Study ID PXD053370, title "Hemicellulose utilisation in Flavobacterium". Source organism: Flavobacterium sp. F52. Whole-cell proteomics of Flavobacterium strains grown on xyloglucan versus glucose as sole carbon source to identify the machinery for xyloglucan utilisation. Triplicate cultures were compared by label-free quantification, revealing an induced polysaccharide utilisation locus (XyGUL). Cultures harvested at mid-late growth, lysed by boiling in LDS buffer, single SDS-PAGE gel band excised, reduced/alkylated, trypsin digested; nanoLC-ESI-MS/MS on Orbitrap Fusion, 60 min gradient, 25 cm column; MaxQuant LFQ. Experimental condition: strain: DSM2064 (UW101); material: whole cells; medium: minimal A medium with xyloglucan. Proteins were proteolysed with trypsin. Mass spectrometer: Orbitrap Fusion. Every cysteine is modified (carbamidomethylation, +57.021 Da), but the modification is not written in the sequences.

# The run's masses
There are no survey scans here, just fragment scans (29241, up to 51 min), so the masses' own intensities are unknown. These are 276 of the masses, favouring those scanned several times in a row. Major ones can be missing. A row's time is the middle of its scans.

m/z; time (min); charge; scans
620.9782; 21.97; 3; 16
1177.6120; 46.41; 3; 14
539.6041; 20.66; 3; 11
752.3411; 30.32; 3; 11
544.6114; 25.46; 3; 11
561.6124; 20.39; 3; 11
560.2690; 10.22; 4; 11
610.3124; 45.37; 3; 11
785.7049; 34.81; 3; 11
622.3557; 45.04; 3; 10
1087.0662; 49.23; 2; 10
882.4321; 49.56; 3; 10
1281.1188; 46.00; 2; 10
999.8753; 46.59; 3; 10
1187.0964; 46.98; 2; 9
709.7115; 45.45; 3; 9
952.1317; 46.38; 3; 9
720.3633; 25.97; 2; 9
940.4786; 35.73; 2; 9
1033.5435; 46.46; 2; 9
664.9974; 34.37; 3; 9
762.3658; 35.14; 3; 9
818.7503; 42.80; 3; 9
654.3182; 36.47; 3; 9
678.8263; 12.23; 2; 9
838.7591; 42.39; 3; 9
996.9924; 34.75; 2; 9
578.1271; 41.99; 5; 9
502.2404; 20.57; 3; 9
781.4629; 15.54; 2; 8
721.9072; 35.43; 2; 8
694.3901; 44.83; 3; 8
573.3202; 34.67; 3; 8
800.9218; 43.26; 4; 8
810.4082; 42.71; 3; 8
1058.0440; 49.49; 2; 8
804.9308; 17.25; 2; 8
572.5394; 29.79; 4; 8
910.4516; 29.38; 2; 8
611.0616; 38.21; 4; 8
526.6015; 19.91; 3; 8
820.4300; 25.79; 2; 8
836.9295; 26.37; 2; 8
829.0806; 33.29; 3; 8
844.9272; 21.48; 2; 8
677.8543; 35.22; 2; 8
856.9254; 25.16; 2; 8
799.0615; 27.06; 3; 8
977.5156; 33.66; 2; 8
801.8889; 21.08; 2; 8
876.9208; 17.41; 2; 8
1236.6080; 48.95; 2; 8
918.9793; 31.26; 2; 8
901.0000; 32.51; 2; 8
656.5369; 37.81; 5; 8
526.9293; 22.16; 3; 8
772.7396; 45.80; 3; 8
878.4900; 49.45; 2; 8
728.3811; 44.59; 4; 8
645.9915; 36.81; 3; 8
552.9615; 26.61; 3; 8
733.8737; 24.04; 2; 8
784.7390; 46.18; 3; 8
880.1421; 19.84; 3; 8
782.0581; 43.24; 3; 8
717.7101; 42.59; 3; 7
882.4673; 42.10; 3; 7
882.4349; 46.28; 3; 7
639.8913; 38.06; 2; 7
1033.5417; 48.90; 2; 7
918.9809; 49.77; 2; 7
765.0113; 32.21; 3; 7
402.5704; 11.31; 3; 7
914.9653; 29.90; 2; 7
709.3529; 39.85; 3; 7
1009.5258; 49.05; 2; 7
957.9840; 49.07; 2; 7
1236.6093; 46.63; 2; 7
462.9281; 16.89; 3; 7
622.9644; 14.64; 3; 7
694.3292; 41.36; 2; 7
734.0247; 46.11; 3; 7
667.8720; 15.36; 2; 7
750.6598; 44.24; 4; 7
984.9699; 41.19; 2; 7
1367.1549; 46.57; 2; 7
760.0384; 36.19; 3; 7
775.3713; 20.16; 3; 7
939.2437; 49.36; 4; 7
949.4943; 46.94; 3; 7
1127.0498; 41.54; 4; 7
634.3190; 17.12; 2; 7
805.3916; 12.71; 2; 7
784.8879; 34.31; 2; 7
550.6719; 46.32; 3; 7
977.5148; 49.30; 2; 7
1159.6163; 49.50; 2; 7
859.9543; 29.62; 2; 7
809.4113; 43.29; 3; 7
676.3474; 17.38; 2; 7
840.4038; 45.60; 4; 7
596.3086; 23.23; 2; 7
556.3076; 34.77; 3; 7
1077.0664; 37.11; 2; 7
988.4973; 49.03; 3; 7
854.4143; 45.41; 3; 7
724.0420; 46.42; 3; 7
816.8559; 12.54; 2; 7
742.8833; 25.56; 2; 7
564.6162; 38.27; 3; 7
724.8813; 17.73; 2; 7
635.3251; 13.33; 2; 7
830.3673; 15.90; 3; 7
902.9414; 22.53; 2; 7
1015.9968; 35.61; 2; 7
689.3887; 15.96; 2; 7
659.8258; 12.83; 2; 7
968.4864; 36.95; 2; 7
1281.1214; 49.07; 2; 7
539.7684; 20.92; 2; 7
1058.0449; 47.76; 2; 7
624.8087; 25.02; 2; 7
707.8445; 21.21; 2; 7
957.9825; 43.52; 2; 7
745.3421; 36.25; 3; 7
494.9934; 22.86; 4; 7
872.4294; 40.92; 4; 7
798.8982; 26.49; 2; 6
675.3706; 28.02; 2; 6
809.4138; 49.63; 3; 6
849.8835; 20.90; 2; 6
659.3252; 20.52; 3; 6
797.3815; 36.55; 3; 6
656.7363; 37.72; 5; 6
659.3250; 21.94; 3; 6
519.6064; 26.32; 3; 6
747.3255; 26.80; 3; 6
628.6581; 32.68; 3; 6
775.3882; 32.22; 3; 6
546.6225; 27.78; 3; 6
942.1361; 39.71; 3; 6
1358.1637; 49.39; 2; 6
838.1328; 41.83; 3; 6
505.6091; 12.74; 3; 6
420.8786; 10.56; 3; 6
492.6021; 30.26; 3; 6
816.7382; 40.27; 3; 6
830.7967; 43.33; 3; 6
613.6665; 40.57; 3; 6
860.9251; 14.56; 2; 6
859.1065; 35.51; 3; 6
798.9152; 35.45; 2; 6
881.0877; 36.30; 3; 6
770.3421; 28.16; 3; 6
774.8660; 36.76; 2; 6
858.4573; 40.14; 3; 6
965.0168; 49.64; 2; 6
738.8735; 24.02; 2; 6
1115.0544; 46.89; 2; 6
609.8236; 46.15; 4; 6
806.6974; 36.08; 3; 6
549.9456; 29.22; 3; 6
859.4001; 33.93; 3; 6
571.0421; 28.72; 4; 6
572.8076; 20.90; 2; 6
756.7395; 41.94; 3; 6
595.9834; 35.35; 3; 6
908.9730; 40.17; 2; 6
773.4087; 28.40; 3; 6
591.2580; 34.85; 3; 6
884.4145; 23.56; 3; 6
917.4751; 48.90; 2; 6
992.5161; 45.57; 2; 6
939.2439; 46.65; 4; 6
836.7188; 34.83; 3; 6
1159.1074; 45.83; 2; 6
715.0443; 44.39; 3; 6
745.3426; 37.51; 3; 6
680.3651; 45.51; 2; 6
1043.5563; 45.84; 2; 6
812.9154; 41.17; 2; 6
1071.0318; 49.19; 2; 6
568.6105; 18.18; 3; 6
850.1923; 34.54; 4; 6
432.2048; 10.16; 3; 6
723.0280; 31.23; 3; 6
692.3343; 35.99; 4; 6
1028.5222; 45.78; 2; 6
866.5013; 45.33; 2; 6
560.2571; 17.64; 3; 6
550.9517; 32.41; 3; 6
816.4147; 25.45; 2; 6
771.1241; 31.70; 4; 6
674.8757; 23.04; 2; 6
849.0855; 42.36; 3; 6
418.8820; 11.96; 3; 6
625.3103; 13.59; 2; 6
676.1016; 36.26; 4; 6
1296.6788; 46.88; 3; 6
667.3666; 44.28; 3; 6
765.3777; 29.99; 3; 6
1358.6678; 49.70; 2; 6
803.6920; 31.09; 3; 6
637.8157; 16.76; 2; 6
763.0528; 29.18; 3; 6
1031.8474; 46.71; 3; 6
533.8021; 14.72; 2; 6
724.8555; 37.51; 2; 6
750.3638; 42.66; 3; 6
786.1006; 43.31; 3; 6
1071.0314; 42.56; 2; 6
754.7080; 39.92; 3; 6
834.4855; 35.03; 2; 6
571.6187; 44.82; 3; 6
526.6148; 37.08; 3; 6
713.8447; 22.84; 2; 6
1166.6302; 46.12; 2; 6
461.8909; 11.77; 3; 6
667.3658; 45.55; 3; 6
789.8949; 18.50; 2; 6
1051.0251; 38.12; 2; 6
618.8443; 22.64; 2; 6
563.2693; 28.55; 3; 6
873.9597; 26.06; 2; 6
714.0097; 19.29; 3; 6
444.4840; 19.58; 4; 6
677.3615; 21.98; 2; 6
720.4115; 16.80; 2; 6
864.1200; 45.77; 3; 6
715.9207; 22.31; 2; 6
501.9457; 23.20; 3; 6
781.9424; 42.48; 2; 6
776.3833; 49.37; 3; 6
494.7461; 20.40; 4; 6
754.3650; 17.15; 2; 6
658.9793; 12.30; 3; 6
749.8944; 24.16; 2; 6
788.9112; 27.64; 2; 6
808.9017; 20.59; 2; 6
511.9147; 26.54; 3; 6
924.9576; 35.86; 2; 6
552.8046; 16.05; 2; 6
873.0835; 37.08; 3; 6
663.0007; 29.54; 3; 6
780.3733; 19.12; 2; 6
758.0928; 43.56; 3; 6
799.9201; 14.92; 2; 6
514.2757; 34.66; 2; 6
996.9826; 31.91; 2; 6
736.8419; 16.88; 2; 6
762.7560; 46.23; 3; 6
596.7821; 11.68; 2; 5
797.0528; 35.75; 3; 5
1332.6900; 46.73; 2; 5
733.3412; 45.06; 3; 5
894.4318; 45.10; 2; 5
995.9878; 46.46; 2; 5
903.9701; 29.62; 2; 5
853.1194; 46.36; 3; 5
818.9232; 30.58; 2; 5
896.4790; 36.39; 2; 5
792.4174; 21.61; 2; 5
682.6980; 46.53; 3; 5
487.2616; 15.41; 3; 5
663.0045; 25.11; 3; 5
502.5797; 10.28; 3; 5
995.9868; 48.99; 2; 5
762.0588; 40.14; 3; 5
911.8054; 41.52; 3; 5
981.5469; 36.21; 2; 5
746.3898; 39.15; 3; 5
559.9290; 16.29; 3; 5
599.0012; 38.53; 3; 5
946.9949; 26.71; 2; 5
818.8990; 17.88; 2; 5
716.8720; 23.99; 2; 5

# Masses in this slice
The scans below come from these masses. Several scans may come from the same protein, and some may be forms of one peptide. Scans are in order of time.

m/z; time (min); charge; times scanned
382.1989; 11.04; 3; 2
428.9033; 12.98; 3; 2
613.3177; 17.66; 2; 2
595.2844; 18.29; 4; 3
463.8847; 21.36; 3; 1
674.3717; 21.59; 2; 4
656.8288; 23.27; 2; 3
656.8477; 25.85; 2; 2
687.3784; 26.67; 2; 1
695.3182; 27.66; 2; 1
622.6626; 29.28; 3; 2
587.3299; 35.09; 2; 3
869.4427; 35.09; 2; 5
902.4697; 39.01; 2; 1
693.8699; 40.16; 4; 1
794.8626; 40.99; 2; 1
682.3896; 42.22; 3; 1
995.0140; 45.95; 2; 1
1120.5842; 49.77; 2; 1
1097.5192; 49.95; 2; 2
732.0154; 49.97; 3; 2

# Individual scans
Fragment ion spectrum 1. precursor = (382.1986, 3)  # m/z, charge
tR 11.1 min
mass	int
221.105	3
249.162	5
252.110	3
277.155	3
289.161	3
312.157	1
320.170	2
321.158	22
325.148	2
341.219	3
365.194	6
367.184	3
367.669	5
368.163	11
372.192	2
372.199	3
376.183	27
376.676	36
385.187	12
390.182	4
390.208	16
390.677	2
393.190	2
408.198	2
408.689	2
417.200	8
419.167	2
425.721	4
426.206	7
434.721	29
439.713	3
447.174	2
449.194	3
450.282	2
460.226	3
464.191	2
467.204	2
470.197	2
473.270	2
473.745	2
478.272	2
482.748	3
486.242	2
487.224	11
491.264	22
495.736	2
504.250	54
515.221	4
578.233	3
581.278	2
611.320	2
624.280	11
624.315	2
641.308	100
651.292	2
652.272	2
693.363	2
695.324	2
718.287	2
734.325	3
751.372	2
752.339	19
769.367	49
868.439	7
Fragment matches: 641.308 (y5+) | 504.250 (y4+) | 769.367 (y6+) | 376.676 (y6-NH3++) | 434.721 (y7++) | 376.183 (y6-H2O++) | 321.158 (y5++) | 491.264 (y8++) | 752.339 (y6-NH3+) | 390.208 (y3+) | 385.187 (y6++) | 624.280 (y5-NH3+) | 487.224 (y4-NH3+) | 426.206 (y7-NH3++) | 868.439 (y7+) | 365.194 (internal VQH) | 249.162 (a2+) | 425.721 (y7-H2O++) | 482.748 (y8-NH3++) | 277.155 (b2+) | 252.110 (internal HN) | 289.161 (y2+) | 372.199 (y3-H2O+) | 341.219 (internal LVQ) | 624.315 (b5-NH3+) | 486.242 (y4-H2O+) | 478.272 (internal LVQH)
Putative peptide: YLVQHNTNR
P(correct): 99%
From: sulfate adenylyltransferase (NU08_1103, A0A444W375, Flavobacterium anhuiense)

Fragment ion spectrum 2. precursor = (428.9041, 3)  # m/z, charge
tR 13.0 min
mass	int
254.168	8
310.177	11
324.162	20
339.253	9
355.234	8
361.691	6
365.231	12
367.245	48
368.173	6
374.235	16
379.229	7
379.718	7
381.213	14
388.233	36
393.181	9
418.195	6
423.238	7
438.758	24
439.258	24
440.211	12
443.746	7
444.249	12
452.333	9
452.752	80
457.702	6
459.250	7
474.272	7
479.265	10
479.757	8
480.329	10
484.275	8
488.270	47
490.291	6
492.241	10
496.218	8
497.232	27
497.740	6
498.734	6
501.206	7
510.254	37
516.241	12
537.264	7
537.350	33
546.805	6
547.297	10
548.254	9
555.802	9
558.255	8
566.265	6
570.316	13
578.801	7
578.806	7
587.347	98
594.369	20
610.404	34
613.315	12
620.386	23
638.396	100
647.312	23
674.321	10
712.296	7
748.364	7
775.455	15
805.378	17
Fragment matches: 638.396 (b6+) | 452.752 (b8++) | 367.245 (b3+) | 488.270 (b9++) | 510.254 (y4+) | 388.233 (b7++) | 610.404 (a6+) | 537.350 (b5+) | 647.312 (y5+) | 620.386 (b6-H2O+) | 324.162 (y5++) | 805.378 (y7+) | 775.455 (b7+) | 381.213 (y3+) | 310.177 (y2+) | 492.241 (y4-H2O+) | 479.265 (b9-H2O++) | 480.329 (b4+) | 452.333 (a4+) | 339.253 (a3+) | 555.802 (y10-H2O++) | 479.757 (b9-NH3++) | 748.364 (y6+) | 379.229 (b7-H2O++) | 423.238 (p-NH3+++) | 443.746 (b8-H2O++) | 501.206 (internal HEAY) | 379.718 (b7-NH3++)
Putative peptide: RPIIGTHEAYK
P(correct): 99%

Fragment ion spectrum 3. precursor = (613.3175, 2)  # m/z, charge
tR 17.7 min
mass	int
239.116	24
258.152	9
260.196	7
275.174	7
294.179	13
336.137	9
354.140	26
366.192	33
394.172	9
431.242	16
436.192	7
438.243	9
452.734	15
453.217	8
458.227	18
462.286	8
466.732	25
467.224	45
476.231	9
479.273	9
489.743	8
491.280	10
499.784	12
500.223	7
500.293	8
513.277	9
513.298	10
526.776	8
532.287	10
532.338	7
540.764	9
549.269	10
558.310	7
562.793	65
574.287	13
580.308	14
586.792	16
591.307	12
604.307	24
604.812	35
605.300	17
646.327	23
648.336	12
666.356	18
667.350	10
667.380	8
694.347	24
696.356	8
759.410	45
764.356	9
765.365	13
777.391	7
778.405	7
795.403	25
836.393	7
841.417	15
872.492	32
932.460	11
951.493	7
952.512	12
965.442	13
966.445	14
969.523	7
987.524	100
Fragment matches: 987.524 (y8+) | 562.793 (y9++) | 467.224 (b4+) | 759.410 (y6+) | 604.812 (p-NH3++) | 872.492 (y7+) | 354.140 (b3+) | 466.732 (b8++) | 795.403 (b7+) | 604.307 (p-H2O++) | 239.116 (b2+) | 694.347 (b6+) | 646.327 (y5+) | 666.356 (a6+) | 458.227 (b8-NH3++) | 431.242 (y3+) | 580.308 (b5+) | 294.179 (y2+) | 932.460 (b8+) | 532.287 (y4+) | 336.137 (b3-H2O+) | 969.523 (y8-H2O+) | 500.223 (internal NTHF) | 777.391 (b7-H2O+)
Putative peptide: THDILNTHFK
P(correct): 99%

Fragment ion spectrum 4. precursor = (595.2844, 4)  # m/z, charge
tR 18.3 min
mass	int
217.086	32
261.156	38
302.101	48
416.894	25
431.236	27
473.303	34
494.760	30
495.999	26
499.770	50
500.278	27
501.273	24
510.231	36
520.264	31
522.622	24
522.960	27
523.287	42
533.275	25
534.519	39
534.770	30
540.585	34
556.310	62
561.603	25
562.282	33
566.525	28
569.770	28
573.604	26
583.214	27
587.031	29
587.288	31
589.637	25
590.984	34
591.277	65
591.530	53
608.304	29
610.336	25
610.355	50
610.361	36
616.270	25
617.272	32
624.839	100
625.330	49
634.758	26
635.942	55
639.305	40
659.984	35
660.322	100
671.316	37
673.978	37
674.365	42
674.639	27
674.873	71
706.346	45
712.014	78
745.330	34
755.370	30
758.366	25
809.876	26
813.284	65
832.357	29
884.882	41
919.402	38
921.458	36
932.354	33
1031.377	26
Fragment matches: 624.839 (y10++) | 712.014 (y18+++) | 813.284 (b7+) | 556.310 (y9++) | 635.942 (b16+++) | 499.770 (y8++) | 302.101 (b3+) | 674.365 (y11++) | 884.882 (b15++) | 261.156 (y2+) | 610.361 (y5+) | 659.984 (y16+++) | 473.303 (y4+) | 217.086 (a2+) | 566.525 (y19++++) | 522.960 (y13+++ iso1) | 431.236 (y7++) | 1031.377 (b9+) | 416.894 (y10+++) | 522.622 (y13+++)
Putative peptide: DEGVHCDFAVHLHNHHLVNK
P(correct): 99%
From: ribonucleoside-diphosphate reductase (nrdB_1, A0A1G5K716, Flavobacterium anhuiense)

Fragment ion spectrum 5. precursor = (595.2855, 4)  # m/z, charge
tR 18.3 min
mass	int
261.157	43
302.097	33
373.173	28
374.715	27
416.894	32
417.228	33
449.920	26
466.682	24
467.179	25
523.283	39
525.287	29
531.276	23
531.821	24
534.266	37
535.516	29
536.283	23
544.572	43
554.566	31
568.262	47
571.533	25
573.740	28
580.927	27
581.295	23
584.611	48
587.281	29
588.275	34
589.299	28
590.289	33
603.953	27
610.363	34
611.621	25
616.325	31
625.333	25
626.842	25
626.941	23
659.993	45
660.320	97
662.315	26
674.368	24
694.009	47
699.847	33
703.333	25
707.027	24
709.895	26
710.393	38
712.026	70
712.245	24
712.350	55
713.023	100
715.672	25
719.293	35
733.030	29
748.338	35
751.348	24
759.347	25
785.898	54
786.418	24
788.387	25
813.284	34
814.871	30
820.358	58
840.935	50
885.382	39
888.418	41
The same precursor as scan 4 and at about the same time. Shared peaks include that scan's b3+, b7+, y2+, y5+, y10+++, y11++, y16+++ and y18+++.
Fragment matches: 712.026 (y18+++) | 840.935 (y14++) | 659.993 (y16+++) | 261.157 (y2+) | 544.572 (b14+++) | 710.393 (y12++ iso1) | 534.266 (y18++++) | 610.363 (y5+) | 813.284 (b7+) | 302.097 (b3+) | 417.228 (y10+++ iso1) | 416.894 (y10+++) | 616.325 (y10-NH3++) | 449.920 (y11+++) | 709.895 (y12++) | 759.347 (b13++) | 674.368 (y11++)
Putative peptide: DEGVHCDFAVHLHNHHLVNK
P(correct): 99%
From: ribonucleoside-diphosphate reductase (nrdB_1, A0A1G5K716, Flavobacterium anhuiense)

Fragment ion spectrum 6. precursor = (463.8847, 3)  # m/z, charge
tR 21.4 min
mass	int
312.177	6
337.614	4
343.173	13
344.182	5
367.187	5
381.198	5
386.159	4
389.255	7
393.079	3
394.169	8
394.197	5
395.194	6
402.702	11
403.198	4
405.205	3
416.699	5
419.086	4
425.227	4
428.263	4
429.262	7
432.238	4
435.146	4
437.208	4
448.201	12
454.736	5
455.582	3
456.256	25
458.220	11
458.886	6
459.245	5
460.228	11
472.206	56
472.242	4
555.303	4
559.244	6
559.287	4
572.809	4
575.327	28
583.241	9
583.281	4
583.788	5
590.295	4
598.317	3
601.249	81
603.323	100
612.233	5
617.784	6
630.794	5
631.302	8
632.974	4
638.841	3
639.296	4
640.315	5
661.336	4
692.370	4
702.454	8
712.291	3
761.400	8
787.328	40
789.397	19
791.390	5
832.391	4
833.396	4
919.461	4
Fragment matches: 603.323 (b5+) | 601.249 (y4+) | 472.206 (y3+) | 787.328 (y5+) | 575.327 (a5+) | 456.256 (b4+) | 789.397 (b6+) | 343.173 (b3+) | 583.241 (y4-H2O+) | 394.169 (y5++) | 312.177 (y2+) | 428.263 (a4+)
Putative peptide: GRELFWECHR
P(correct): 99%
From: Starch-binding associating with outer membrane (SAMN02927916_0525, A0ABY0L941, Flavobacterium anhuiense)

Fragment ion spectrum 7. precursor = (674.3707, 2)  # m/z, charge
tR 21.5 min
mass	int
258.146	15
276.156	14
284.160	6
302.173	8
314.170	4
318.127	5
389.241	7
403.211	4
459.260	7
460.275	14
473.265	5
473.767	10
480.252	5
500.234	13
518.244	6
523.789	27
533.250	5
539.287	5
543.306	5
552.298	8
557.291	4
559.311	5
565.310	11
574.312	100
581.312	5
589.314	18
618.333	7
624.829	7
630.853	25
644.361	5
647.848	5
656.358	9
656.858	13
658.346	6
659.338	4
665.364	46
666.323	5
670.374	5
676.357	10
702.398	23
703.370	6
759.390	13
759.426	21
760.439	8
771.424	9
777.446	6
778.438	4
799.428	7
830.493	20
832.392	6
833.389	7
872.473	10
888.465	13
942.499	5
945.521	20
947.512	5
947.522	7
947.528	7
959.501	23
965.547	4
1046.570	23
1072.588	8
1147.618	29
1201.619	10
Fragment matches: 574.312 (y10++) | 665.364 (p-H2O++) | 1147.618 (y10+) | 523.789 (y9++) | 630.853 (y11++) | 1046.570 (y9+) | 959.501 (b9+) | 702.398 (y6+) | 759.426 (b7+) | 945.521 (y8+) | 830.493 (y7+) | 589.314 (y5+) | 258.146 (y2-H2O+) | 276.156 (y2+) | 460.275 (y4+) | 888.465 (b8+) | 500.234 (b5-H2O+) | 565.310 (y10-H2O++) | 1201.619 (b11+) | 302.173 (b3+) | 1072.588 (b10+) | 389.241 (y3+) | 518.244 (b5+) | 284.160 (b3-H2O+) | 473.265 (y8++) | 318.127 (internal TTD) | 480.252 (b9++) | 314.170 (internal IEA)
Putative peptide: SLTTDKIEAIEK
P(correct): 99%
From: sulfate adenylyltransferase (NU08_1103, A0A444W375, Flavobacterium anhuiense)

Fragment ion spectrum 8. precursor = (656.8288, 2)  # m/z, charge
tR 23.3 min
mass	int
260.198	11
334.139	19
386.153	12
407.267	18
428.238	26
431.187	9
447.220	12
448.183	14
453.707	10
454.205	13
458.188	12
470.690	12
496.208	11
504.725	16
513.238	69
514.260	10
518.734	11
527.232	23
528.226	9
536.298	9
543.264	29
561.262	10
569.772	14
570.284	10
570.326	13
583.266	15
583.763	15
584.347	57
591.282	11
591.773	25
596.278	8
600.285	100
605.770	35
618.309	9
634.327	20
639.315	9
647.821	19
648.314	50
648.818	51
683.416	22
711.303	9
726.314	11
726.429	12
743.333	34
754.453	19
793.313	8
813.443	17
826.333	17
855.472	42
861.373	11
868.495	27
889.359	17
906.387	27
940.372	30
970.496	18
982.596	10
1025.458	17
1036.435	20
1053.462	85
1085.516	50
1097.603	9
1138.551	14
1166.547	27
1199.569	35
Fragment matches: 600.285 (y9++) | 1053.462 (b8+) | 648.818 (p-NH3++ iso1) | 1085.516 (y8+) | 648.314 (p-NH3++) | 855.472 (y6+) | 1199.569 (y9+) | 743.333 (b6+) | 543.264 (y8++) | 1166.547 (b9+) | 906.387 (b7+) | 428.238 (y6++) | 591.773 (y9-NH3++) | 527.232 (b8++) | 1036.435 (b8-NH3+) | 647.821 (p-H2O++) | 407.267 (y3+) | 970.496 (y7+) | 889.359 (b7-NH3+) | 1138.551 (a9+) | 570.326 (y4+) | 726.429 (y5+) | 458.188 (b4+) | 591.282 (y9-H2O++) | 260.198 (y2+) | 726.314 (b6-NH3+) | 453.707 (b7++) | 596.278 (internal ERYF)
Putative peptide: LNDDERYFIK
P(correct): 99%
From: ribonucleoside-diphosphate reductase (nrdB_1, A0A1G5K716, Flavobacterium anhuiense)

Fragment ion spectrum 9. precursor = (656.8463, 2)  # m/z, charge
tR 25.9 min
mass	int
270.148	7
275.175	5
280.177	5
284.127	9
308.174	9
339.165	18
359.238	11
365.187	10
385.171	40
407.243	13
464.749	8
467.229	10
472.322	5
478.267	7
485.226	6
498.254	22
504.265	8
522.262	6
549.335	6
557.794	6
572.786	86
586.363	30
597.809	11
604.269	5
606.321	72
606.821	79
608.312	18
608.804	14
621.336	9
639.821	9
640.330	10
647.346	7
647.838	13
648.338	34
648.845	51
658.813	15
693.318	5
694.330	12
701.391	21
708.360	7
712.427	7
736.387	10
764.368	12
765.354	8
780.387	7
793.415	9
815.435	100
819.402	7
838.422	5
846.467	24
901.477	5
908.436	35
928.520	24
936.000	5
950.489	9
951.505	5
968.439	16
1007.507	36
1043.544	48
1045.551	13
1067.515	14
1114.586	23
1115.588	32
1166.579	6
Fragment matches: 815.435 (y7+) | 606.821 (y11++ iso1) | 606.321 (y11++) | 1043.544 (y9+) | 385.171 (b4+) | 1115.588 (y10+ iso1) | 586.363 (y5+) | 928.520 (y8+) | 1114.586 (y10+) | 498.254 (b5+) | 701.391 (y6+) | 647.838 (p-H2O++) | 597.809 (y11-NH3++) | 359.238 (y3+) | 557.794 (y10++) | 472.322 (y4+)
Putative peptide: TPADINDNIALR
P(correct): 99%
Further peaks fit a co-eluting peptide: VAHVDVSEIMSK (2+), giving 365.187 (y3+) | 478.267 (y4+) | 522.262 (b5+) | 621.336 (b6+) | 708.360 (b7+) | 793.415 (y7+) | 908.436 (y8+) | 950.489 (b9+) | 1007.507 (y9+)

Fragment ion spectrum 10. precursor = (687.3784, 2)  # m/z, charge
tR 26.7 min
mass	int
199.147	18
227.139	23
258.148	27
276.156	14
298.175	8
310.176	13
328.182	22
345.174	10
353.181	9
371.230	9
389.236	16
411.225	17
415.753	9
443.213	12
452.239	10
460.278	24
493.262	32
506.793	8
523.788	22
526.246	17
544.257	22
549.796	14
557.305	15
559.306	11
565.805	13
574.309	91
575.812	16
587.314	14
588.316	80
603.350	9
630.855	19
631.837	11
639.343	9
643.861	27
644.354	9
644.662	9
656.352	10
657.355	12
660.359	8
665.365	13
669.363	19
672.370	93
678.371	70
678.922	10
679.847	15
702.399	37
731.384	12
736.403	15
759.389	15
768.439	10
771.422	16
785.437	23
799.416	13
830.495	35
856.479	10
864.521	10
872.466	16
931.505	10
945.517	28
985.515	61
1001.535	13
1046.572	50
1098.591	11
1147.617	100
Compared with scan 7, the neutral mass is about 26.02 Da heavier. Recurring here: scan 7's y6+, y7+, y8+, y9+, y9++, y10+, y10++ and y11++. Shifted by that mass, divided by the ion's charge: that scan's b3+ to 328.182, b5+ to 544.257, b7+ to 785.437, b9+ to 985.515, b9++ to 493.262.
Fragment matches: 1147.617 (y10+) | 574.309 (y10++) | 678.371 (p-H2O++) | 985.515 (b9+) | 1046.572 (y9+) | 702.399 (y6+) | 830.495 (y7+) | 493.262 (b9++) | 945.517 (y8+) | 258.148 (y2-H2O+) | 460.278 (y4+) | 785.437 (b7+) | 227.139 (b2+) | 544.257 (b5+) | 328.182 (b3+) | 523.788 (y9++) | 630.855 (y11++) | 199.147 (a2+) | 411.225 (b4-H2O+) | 526.246 (b5-H2O+) | 389.236 (y3+) | 276.156 (y2+) | 549.796 (b10++) | 310.176 (b3-H2O+) | 565.805 (y10-NH3++) | 443.213 (internal EAIE) | 1098.591 (b10+) | 345.174 (internal TDK) | 371.230 (y3-H2O+) | 415.753 (y7++)
Putative peptide: [Delta:H(2)C(2)]-SLTTDKIEAIEK
P(correct): 85%
Competing matches: other (confidence 15%)
From: sulfate adenylyltransferase (NU08_1103, A0A444W375, Flavobacterium anhuiense)

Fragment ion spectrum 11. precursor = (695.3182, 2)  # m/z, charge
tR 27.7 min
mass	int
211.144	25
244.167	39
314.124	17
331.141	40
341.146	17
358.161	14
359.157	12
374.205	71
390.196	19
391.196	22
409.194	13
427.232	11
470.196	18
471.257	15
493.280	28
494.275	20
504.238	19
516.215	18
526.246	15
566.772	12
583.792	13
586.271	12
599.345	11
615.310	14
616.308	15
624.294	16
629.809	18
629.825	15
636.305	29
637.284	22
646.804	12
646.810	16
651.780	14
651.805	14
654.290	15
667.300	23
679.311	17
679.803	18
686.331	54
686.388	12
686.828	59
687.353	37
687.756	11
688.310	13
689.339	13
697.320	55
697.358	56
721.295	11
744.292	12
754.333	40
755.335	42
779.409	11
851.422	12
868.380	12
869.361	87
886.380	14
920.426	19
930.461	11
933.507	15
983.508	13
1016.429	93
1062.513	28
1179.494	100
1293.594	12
Fragment matches: 1179.494 (y9+) | 1016.429 (y8+) | 869.361 (y7+) | 374.205 (b3+) | 754.333 (y6+) | 636.305 (b5+) | 211.144 (b2+) | 667.300 (y5+) | 504.238 (y4+) | 390.196 (y3+) | 868.380 (b7-H2O+)
Putative peptide: PLYFDSYNENK
P(correct): 99%
From: sulfate adenylyltransferase (NU08_1103, A0A444W375, Flavobacterium anhuiense)

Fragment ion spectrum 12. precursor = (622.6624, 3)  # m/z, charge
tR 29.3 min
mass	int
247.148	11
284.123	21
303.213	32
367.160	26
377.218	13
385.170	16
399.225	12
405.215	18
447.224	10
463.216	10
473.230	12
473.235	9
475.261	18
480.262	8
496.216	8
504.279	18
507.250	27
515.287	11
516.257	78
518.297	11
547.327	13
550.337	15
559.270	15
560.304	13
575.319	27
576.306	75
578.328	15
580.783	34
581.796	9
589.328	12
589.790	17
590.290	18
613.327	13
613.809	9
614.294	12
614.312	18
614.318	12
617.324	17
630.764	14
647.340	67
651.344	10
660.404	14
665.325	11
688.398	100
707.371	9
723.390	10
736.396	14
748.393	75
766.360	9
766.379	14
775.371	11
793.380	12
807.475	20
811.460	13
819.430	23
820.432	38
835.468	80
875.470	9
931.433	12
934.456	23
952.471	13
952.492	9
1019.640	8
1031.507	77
Fragment matches: 688.398 (b6+) | 835.468 (b7+) | 516.257 (y10++) | 1031.507 (y10+) | 748.393 (y7+) | 576.306 (y5+) | 647.340 (y6+) | 580.783 (y11-H2O++) | 303.213 (y2+) | 507.250 (y10-H2O++) | 575.319 (b5+) | 819.430 (y8+) | 934.456 (y9+) | 284.123 (internal PDA) | 807.475 (a7+) | 504.279 (b4+) | 405.215 (b3+) | 475.261 (y4+) | 590.290 (y11++ iso1) | 589.790 (y11++) | 385.170 (internal PDAT) | 660.404 (a6+) | 377.218 (a3+) | 447.224 (internal EFVA) | 473.235 (internal LFPD)
Putative peptide: KEFVALFPDATATGDKR
P(correct): 99%
From: Starch-binding associating with outer membrane (SAMN02927916_0525, A0ABY0L941, Flavobacterium anhuiense)

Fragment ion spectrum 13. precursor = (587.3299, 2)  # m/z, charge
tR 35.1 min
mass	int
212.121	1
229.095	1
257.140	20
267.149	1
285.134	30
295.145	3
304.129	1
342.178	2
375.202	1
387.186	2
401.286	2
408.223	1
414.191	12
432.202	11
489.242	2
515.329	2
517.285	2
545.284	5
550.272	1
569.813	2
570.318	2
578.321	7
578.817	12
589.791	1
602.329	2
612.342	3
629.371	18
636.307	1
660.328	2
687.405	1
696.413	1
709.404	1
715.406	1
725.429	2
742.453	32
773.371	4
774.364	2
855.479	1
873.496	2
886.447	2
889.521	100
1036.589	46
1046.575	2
Fragment matches: 889.521 (y7+) | 1036.589 (y8+) | 742.453 (y6+) | 285.134 (b2+) | 257.140 (a2+) | 629.371 (y5+) | 414.191 (b3-H2O+) | 578.817 (p-NH3++) | 432.202 (b3+) | 578.321 (p-H2O++) | 545.284 (b4+) | 773.371 (b6+) | 612.342 (y5-NH3+) | 295.145 (internal FF) | 515.329 (y4+) | 886.447 (b7+) | 342.178 (internal INN) | 489.242 (internal FINN) | 725.429 (y6-NH3+) | 387.186 (b6++) | 401.286 (y3+) | 267.149 (internal FF-CO) | 375.202 (internal FIN)
Putative peptide: HFFINNLLR
P(correct): 99%
From: sulfate adenylyltransferase (NU08_1103, A0A444W375, Flavobacterium anhuiense)

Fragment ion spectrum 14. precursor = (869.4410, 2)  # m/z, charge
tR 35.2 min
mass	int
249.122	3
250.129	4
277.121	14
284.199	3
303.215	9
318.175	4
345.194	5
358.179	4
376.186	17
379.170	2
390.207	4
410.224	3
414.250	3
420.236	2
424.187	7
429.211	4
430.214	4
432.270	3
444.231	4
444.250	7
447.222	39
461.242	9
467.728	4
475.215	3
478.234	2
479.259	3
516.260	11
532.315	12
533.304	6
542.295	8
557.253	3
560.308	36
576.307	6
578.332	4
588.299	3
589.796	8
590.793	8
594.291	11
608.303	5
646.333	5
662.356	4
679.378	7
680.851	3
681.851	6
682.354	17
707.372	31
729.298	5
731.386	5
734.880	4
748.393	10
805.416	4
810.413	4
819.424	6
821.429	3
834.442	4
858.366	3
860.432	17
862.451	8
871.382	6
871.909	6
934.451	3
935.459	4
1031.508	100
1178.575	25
Compared with scan 12, this peptide measures about 128.10 Da lighter. Shared peaks include scan 12's y2+, y5+, y7+, y8+, y9+, y10+, y10++ and y11++. Moved by the same mass: scan 12's b3+ to 277.121 (b2+ here), b4+ to 376.186 (b3+ here), b5+ to 447.222 (b4+ here), b6+ to 560.308 (b5+ here), b7+ to 707.372 (b6+ here).
Fragment matches: 1031.508 (y10+) | 447.222 (b4+) | 560.308 (b5+) | 707.372 (b6+) | 1178.575 (y11+) | 376.186 (b3+) | 860.432 (p-H2O++) | 277.121 (b2+) | 532.315 (a5+) | 516.260 (y10++) | 748.393 (y7+) | 303.215 (y2+) | 542.295 (b5-H2O+) | 589.796 (y11++) | 679.378 (a6+) | 819.424 (y8+) | 576.307 (y5+) | 681.851 (y13++) | 731.386 (y14++) | 646.333 (y12++) | 358.179 (b3-H2O+) | 935.459 (y9+ iso1) | 467.728 (y9++) | 429.211 (b4-H2O+) | 934.451 (y9+) | 249.122 (a2+) | 557.253 (internal PDATAT) | 410.224 (y8++)
Putative peptide: EFVALFPDATATGDKR
P(correct): 99%
From: Starch-binding associating with outer membrane (SAMN02927916_0525, A0ABY0L941, Flavobacterium anhuiense)

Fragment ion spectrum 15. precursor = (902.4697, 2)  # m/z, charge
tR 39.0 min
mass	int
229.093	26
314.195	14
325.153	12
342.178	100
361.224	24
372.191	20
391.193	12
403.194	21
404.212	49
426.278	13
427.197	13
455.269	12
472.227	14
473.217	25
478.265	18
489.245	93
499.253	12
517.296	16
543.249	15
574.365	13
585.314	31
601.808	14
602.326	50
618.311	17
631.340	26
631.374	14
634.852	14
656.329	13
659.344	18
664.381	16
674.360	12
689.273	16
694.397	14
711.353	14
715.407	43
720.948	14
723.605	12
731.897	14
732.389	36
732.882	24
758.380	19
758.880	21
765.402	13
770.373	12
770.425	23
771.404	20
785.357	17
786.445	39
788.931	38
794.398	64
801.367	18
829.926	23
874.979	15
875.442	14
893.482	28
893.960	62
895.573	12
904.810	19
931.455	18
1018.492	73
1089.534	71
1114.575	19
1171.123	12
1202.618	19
Fragment matches: 342.178 (b3+) | 489.245 (b4+) | 1018.492 (y9+) | 1089.534 (y10+) | 794.398 (y7+) | 893.960 (p-NH3++) | 602.326 (b5+) | 404.212 (y4+) | 715.407 (b6+) | 786.445 (b7+) | 585.314 (b5-NH3+) | 893.482 (p-H2O++) | 229.093 (b2+) | 631.340 (y6+) | 758.880 (b13++ iso1) | 1202.618 (y11+) | 758.380 (b13++) | 931.455 (y8+) | 517.296 (y5+) | 472.227 (b4-NH3+) | 601.808 (y11++) | 731.897 (y13++) | 325.153 (b3-NH3+) | 391.193 (internal YNI)
Putative peptide: NNLFLLASHYNIDAAK
P(correct): 99%

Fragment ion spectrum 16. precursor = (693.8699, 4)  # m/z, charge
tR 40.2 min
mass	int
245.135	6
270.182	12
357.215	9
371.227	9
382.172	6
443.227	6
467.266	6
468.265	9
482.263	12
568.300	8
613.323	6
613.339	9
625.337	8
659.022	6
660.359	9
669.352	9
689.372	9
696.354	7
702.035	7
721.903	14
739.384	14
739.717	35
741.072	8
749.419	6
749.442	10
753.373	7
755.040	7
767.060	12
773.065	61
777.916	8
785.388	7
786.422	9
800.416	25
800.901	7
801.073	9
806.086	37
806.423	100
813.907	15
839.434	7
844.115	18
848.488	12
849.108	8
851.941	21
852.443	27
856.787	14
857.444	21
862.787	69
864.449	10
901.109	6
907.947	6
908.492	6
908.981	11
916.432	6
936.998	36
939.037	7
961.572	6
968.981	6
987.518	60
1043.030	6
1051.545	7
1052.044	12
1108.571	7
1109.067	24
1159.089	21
Fragment matches: 806.423 (y21+++ iso1) | 862.787 (y23+++) | 773.065 (y20+++) | 987.518 (y17++) | 806.086 (y21+++) | 936.998 (y16++) | 739.717 (y19+++ iso1) | 852.443 (y14++ iso1) | 800.416 (b22+++) | 1159.089 (y20++) | 851.941 (y14++) | 739.384 (y19+++) | 721.903 (y12++) | 848.488 (y7+) | 270.182 (internal VGI) | 1052.044 (y18++ iso1) | 786.422 (y13++) | 371.227 (internal GIVT) | 357.215 (b4+) | 689.372 (p-H2O++++) | 568.300 (y14+++) | 777.916 (y13-NH3++) | 1108.571 (y19++) | 1051.545 (y18++) | 1043.030 (y18-NH3++) | 443.227 (internal VTNQ) | 749.419 (y6+) | 908.492 (y15++) | 961.572 (y8+)
Putative peptide: SVGIVTNQTGIMEDKTHLVDFLVQK
P(correct): 99%

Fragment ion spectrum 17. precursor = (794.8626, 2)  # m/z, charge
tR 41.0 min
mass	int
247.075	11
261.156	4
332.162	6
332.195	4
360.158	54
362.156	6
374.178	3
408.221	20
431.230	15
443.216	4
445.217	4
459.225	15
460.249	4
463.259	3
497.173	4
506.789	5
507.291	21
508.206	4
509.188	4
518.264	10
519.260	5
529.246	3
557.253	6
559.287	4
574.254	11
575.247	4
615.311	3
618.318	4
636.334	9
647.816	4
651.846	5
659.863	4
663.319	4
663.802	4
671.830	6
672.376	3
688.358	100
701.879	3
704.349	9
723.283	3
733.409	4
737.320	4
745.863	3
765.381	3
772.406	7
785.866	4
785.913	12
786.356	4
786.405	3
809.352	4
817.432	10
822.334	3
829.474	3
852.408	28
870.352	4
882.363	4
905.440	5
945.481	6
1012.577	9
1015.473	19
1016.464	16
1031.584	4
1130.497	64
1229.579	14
Fragment matches: 1130.497 (y9+) | 360.158 (b3+) | 852.408 (y7+) | 507.291 (y4+) | 408.221 (y3+) | 1015.473 (y8+) | 431.230 (a4+) | 459.225 (b4+) | 1229.579 (y10+) | 574.254 (b5+) | 247.075 (b2+) | 636.334 (y5+) | 671.830 (y11++) | 332.162 (a3+) | 443.216 (internal DLVD) | 663.319 (y11-NH3++) | 786.356 (p-NH3++) | 737.320 (b6+) | 785.866 (p-H2O++) | 618.318 (y5-H2O+) | 509.188 (internal YSEE) | 261.156 (y2+) | 765.381 (y6+)
Putative peptide: MDLVDYSEEVFNK
P(correct): 99%
From: sulfate adenylyltransferase (NU08_1103, A0A444W375, Flavobacterium anhuiense)

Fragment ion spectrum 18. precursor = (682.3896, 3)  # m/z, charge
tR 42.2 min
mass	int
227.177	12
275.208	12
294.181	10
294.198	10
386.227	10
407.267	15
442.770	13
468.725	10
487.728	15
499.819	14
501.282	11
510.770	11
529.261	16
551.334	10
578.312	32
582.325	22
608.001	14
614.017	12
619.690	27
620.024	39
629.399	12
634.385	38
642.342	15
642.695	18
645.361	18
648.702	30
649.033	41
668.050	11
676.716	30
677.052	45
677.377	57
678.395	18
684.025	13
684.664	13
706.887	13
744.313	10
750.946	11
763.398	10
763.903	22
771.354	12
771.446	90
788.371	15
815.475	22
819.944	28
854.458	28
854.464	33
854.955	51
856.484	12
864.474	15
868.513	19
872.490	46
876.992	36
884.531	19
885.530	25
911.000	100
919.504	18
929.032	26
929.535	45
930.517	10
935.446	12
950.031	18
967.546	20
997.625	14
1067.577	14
Fragment matches: 771.446 (y6+) | 872.490 (y14++) | 929.535 (y15++ iso1) | 677.052 (p-NH3+++ iso1) | 649.033 (y16+++ iso1) | 620.024 (y15+++ iso1) | 634.385 (y5+) | 648.702 (y16+++) | 676.716 (p-NH3+++) | 819.944 (b14++) | 619.690 (y15+++) | 929.032 (y15++) | 815.475 (y13++) | 884.531 (y7+) | 678.395 (y11-NH3++) | 950.031 (b16++) | 407.267 (y3+) | 788.371 (b7+) | 997.625 (y8+) | 442.770 (y7++) | 935.446 (b8+) | 771.354 (b7-NH3+) | 629.399 (y10++) | 750.946 (y12++) | 763.398 (b13++) | 294.181 (y2+) | 386.227 (y6++)
Putative peptide: TSLNEKDFLLLHNLIFK
P(correct): 90%
Further peaks fit a co-eluting peptide: ILLDDGKLIFEIVSTDKK (3+), giving 227.177 (b2+) | 275.208 (y2+) | 578.312 (y5+) | 677.377 (y6+) | 868.513 (b8+) | 919.504 (y8+)

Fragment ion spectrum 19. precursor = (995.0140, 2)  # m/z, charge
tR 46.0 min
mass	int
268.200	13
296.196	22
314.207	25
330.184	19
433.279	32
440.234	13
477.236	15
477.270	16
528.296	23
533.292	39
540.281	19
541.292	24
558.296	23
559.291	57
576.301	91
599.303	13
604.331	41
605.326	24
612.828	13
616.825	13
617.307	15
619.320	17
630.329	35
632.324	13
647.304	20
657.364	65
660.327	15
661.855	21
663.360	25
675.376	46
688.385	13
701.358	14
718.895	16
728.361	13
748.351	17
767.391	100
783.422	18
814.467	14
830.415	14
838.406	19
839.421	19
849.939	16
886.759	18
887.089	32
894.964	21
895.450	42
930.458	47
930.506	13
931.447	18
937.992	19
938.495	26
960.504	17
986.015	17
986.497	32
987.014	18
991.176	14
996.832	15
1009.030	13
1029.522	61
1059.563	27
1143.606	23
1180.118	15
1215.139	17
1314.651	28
Fragment matches: 767.391 (y7+) | 576.301 (b5+) | 657.364 (b6-H2O+) | 1029.522 (y9+) | 930.458 (y8+) | 675.376 (b6+) | 604.331 (y6+) | 533.292 (y5+) | 986.497 (p-NH3++) | 1314.651 (y12+) | 1059.563 (b10+) | 314.207 (b3+) | 558.296 (b5-H2O+) | 296.196 (b3-H2O+) | 894.964 (y16++) | 838.406 (y15++) | 986.015 (p-H2O++) | 960.504 (b9+) | 477.236 (internal TLFD)
Putative peptide: VTLFDVGDLVYYAGDITK
P(correct): 99%

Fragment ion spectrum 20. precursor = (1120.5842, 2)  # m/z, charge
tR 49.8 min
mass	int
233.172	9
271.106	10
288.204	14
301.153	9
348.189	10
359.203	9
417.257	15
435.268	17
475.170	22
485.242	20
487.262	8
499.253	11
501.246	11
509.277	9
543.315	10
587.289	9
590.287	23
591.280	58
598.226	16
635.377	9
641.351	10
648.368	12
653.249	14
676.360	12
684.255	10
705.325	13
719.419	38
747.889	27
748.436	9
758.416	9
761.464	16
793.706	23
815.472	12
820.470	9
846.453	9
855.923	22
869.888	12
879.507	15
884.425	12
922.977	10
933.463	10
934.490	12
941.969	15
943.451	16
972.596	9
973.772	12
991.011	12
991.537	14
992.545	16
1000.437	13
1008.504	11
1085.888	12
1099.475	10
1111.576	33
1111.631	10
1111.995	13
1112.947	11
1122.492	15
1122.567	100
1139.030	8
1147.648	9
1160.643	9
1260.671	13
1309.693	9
Fragment matches: 591.280 (b6+) | 719.419 (y7+) | 1111.576 (p-H2O++) | 288.204 (y2+) | 820.470 (y8+)
Putative peptide: SN[Deamidated]GAFILIDTATNTTAGVGFIR
P(correct): 30%
Competing matches: SNGAFILIDTATN[Deamidated]TTAGVGFIR (confidence 10%); other (confidence 60%)
These differ only in where the modification sits.
From: sulfate adenylyltransferase (NU08_1103, A0A444W375, Flavobacterium anhuiense), if the peptide is right

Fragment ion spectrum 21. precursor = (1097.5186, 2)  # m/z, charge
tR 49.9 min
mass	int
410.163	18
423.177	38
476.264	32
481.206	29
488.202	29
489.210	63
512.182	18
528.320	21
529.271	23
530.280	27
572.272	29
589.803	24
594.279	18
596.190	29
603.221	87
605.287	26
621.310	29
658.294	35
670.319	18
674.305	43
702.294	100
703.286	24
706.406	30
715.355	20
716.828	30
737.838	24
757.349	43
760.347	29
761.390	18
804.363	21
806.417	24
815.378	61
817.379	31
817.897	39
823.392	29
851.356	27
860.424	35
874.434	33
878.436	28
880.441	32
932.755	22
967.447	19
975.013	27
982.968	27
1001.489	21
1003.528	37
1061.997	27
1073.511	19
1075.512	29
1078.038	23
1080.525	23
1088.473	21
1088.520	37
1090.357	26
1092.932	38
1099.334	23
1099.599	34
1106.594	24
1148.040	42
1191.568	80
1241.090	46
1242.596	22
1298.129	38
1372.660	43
Fragment matches: 1372.660 (y14+) | 1088.520 (p-H2O++) | 860.424 (y17++) | 851.356 (y9+) | 982.968 (y20++) | 1061.997 (y22++) | 804.363 (b9-H2O+)
Putative peptide: ATGGGMSFILHASIGGSMDAASR
P(correct): 60%
Competing matches: other (confidence 40%)
From: a variant or close relative of Starch-binding associating with outer membrane (SAMN02927916_0525, A0ABY0L941, Flavobacterium anhuiense), if the peptide is right

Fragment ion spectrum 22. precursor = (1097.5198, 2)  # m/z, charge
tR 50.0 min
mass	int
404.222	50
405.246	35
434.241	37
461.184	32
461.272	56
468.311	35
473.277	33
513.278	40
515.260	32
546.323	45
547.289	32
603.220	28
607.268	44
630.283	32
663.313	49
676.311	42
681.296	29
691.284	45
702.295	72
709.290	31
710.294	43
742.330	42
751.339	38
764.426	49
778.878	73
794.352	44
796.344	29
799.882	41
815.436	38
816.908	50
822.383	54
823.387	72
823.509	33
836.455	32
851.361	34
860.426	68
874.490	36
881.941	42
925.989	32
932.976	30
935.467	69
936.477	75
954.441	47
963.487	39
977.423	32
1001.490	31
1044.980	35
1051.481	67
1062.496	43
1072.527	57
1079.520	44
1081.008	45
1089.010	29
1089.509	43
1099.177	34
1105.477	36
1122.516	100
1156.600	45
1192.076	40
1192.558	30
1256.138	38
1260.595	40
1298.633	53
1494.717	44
Fragment matches: 1122.516 (y12+) | 936.477 (b10+ iso1) | 935.467 (b10+) | 860.426 (y17++) | 1051.481 (y11+) | 1072.527 (b11+) | 461.272 (internal SFIL) | 822.383 (b9+) | 816.908 (y16++) | 404.222 (y4+) | 954.441 (y19++) | 691.284 (b8-H2O+) | 794.352 (y8+) | 1089.509 (p-NH3++ iso1) | 1105.477 (y12-NH3+) | 851.361 (y9+) | 630.283 (y13++) | 709.290 (b8+) | 681.296 (a8+) | 1089.010 (p-NH3++)
Putative peptide: ATGGGMSFILHASIGGSMDAASR
P(correct): 99%
From: a variant or close relative of Starch-binding associating with outer membrane (SAMN02927916_0525, A0ABY0L941, Flavobacterium anhuiense)

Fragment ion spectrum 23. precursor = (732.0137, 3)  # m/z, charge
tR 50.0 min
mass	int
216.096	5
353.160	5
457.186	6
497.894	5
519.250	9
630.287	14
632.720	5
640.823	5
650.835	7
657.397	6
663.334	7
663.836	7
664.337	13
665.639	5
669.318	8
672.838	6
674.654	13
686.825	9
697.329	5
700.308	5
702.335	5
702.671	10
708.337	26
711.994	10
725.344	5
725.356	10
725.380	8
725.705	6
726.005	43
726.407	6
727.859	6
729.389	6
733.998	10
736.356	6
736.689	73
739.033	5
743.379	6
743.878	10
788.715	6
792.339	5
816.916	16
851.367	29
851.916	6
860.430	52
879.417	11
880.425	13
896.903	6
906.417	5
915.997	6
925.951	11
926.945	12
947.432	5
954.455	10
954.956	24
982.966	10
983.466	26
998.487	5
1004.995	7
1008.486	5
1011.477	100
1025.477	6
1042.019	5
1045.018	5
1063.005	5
Same neutral mass as scan 22, at another charge and at about the same time. Recurring here: that scan's y9+, y13++, y16++, y17++ and y19++.
Fragment matches: 1011.477 (y21++) | 860.430 (y17++) | 726.005 (p-H2O+++) | 851.367 (y9+) | 708.337 (y22+++) | 816.916 (y16++) | 630.287 (y13++) | 674.654 (y21+++) | 925.951 (y18++) | 954.455 (y19++) | 743.878 (y15++ iso1) | 982.966 (y20++) | 519.250 (y5+) | 686.825 (y14++) | 663.836 (b14-H2O++ iso1) | 663.334 (b14-H2O++) | 743.379 (y15++) | 457.186 (b6-H2O+) | 851.916 (y17-NH3++) | 947.432 (y10-NH3+) | 216.096 (internal TGG)
Putative peptide: ATGGGMSFILHASIGGSMDAASR
P(correct): 99%
From: a variant or close relative of Starch-binding associating with outer membrane (SAMN02927916_0525, A0ABY0L941, Flavobacterium anhuiense)

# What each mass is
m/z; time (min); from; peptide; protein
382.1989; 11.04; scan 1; YLVQHNTNR; sulfate adenylyltransferase (A0A444W375)
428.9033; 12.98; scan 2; RPIIGTHEAYK; -
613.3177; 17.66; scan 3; THDILNTHFK; -
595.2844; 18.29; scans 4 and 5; DEGVHCDFAVHLHNHHLVNK; ribonucleoside-diphosphate reductase (A0A1G5K716)
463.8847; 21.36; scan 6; GRELFWECHR; Starch-binding associating with outer membrane (A0ABY0L941)
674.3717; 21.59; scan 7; SLTTDKIEAIEK; sulfate adenylyltransferase (A0A444W375)
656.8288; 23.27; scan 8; LNDDERYFIK; ribonucleoside-diphosphate reductase (A0A1G5K716)
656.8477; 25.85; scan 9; TPADINDNIALR; -
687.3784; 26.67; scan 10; [Delta:H(2)C(2)]-SLTTDKIEAIEK; sulfate adenylyltransferase (A0A444W375)
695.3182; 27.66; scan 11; PLYFDSYNENK; sulfate adenylyltransferase (A0A444W375)
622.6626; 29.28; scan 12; KEFVALFPDATATGDKR; Starch-binding associating with outer membrane (A0ABY0L941)
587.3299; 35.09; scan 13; HFFINNLLR; sulfate adenylyltransferase (A0A444W375)
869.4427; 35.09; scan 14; EFVALFPDATATGDKR; Starch-binding associating with outer membrane (A0ABY0L941)
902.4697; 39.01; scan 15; NNLFLLASHYNIDAAK; -
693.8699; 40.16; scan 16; SVGIVTNQTGIMEDKTHLVDFLVQK; -
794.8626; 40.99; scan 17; MDLVDYSEEVFNK; sulfate adenylyltransferase (A0A444W375)
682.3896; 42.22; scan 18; TSLNEKDFLLLHNLIFK; -
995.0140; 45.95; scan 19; VTLFDVGDLVYYAGDITK; -
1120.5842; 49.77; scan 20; SN[Deamidated]GAFILIDTATNTTAGVGFIR (only a guess); sulfate adenylyltransferase (A0A444W375), if the peptide is right
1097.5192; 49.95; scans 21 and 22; ATGGGMSFILHASIGGSMDAASR; a variant or close relative of Starch-binding associating with outer membrane (A0ABY0L941)
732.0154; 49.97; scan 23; ATGGGMSFILHASIGGSMDAASR; a variant or close relative of Starch-binding associating with outer membrane (A0ABY0L941)

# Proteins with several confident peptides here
- Scans 1, 7, 10, 11, 13 and 17: 5 peptides of sulfate adenylyltransferase (NU08_1103, A0A444W375, Flavobacterium anhuiense). These scans cover residues 29-40, 125-133, 144-156, 334-342 and 382-392 of its 414 residues. Scan 20 may belong here too.
- Scans 4, 5 and 8: 2 peptides of ribonucleoside-diphosphate reductase (nrdB_1, A0A1G5K716, Flavobacterium anhuiense). These scans cover residues 55-64 and 199-218 of its 325 residues.
- Scans 6, 12, 14, 22 and 23: 4 peptides of Starch-binding associating with outer membrane (SAMN02927916_0525, A0ABY0L941, Flavobacterium anhuiense) or of its close relatives. Scan 21 may belong here too.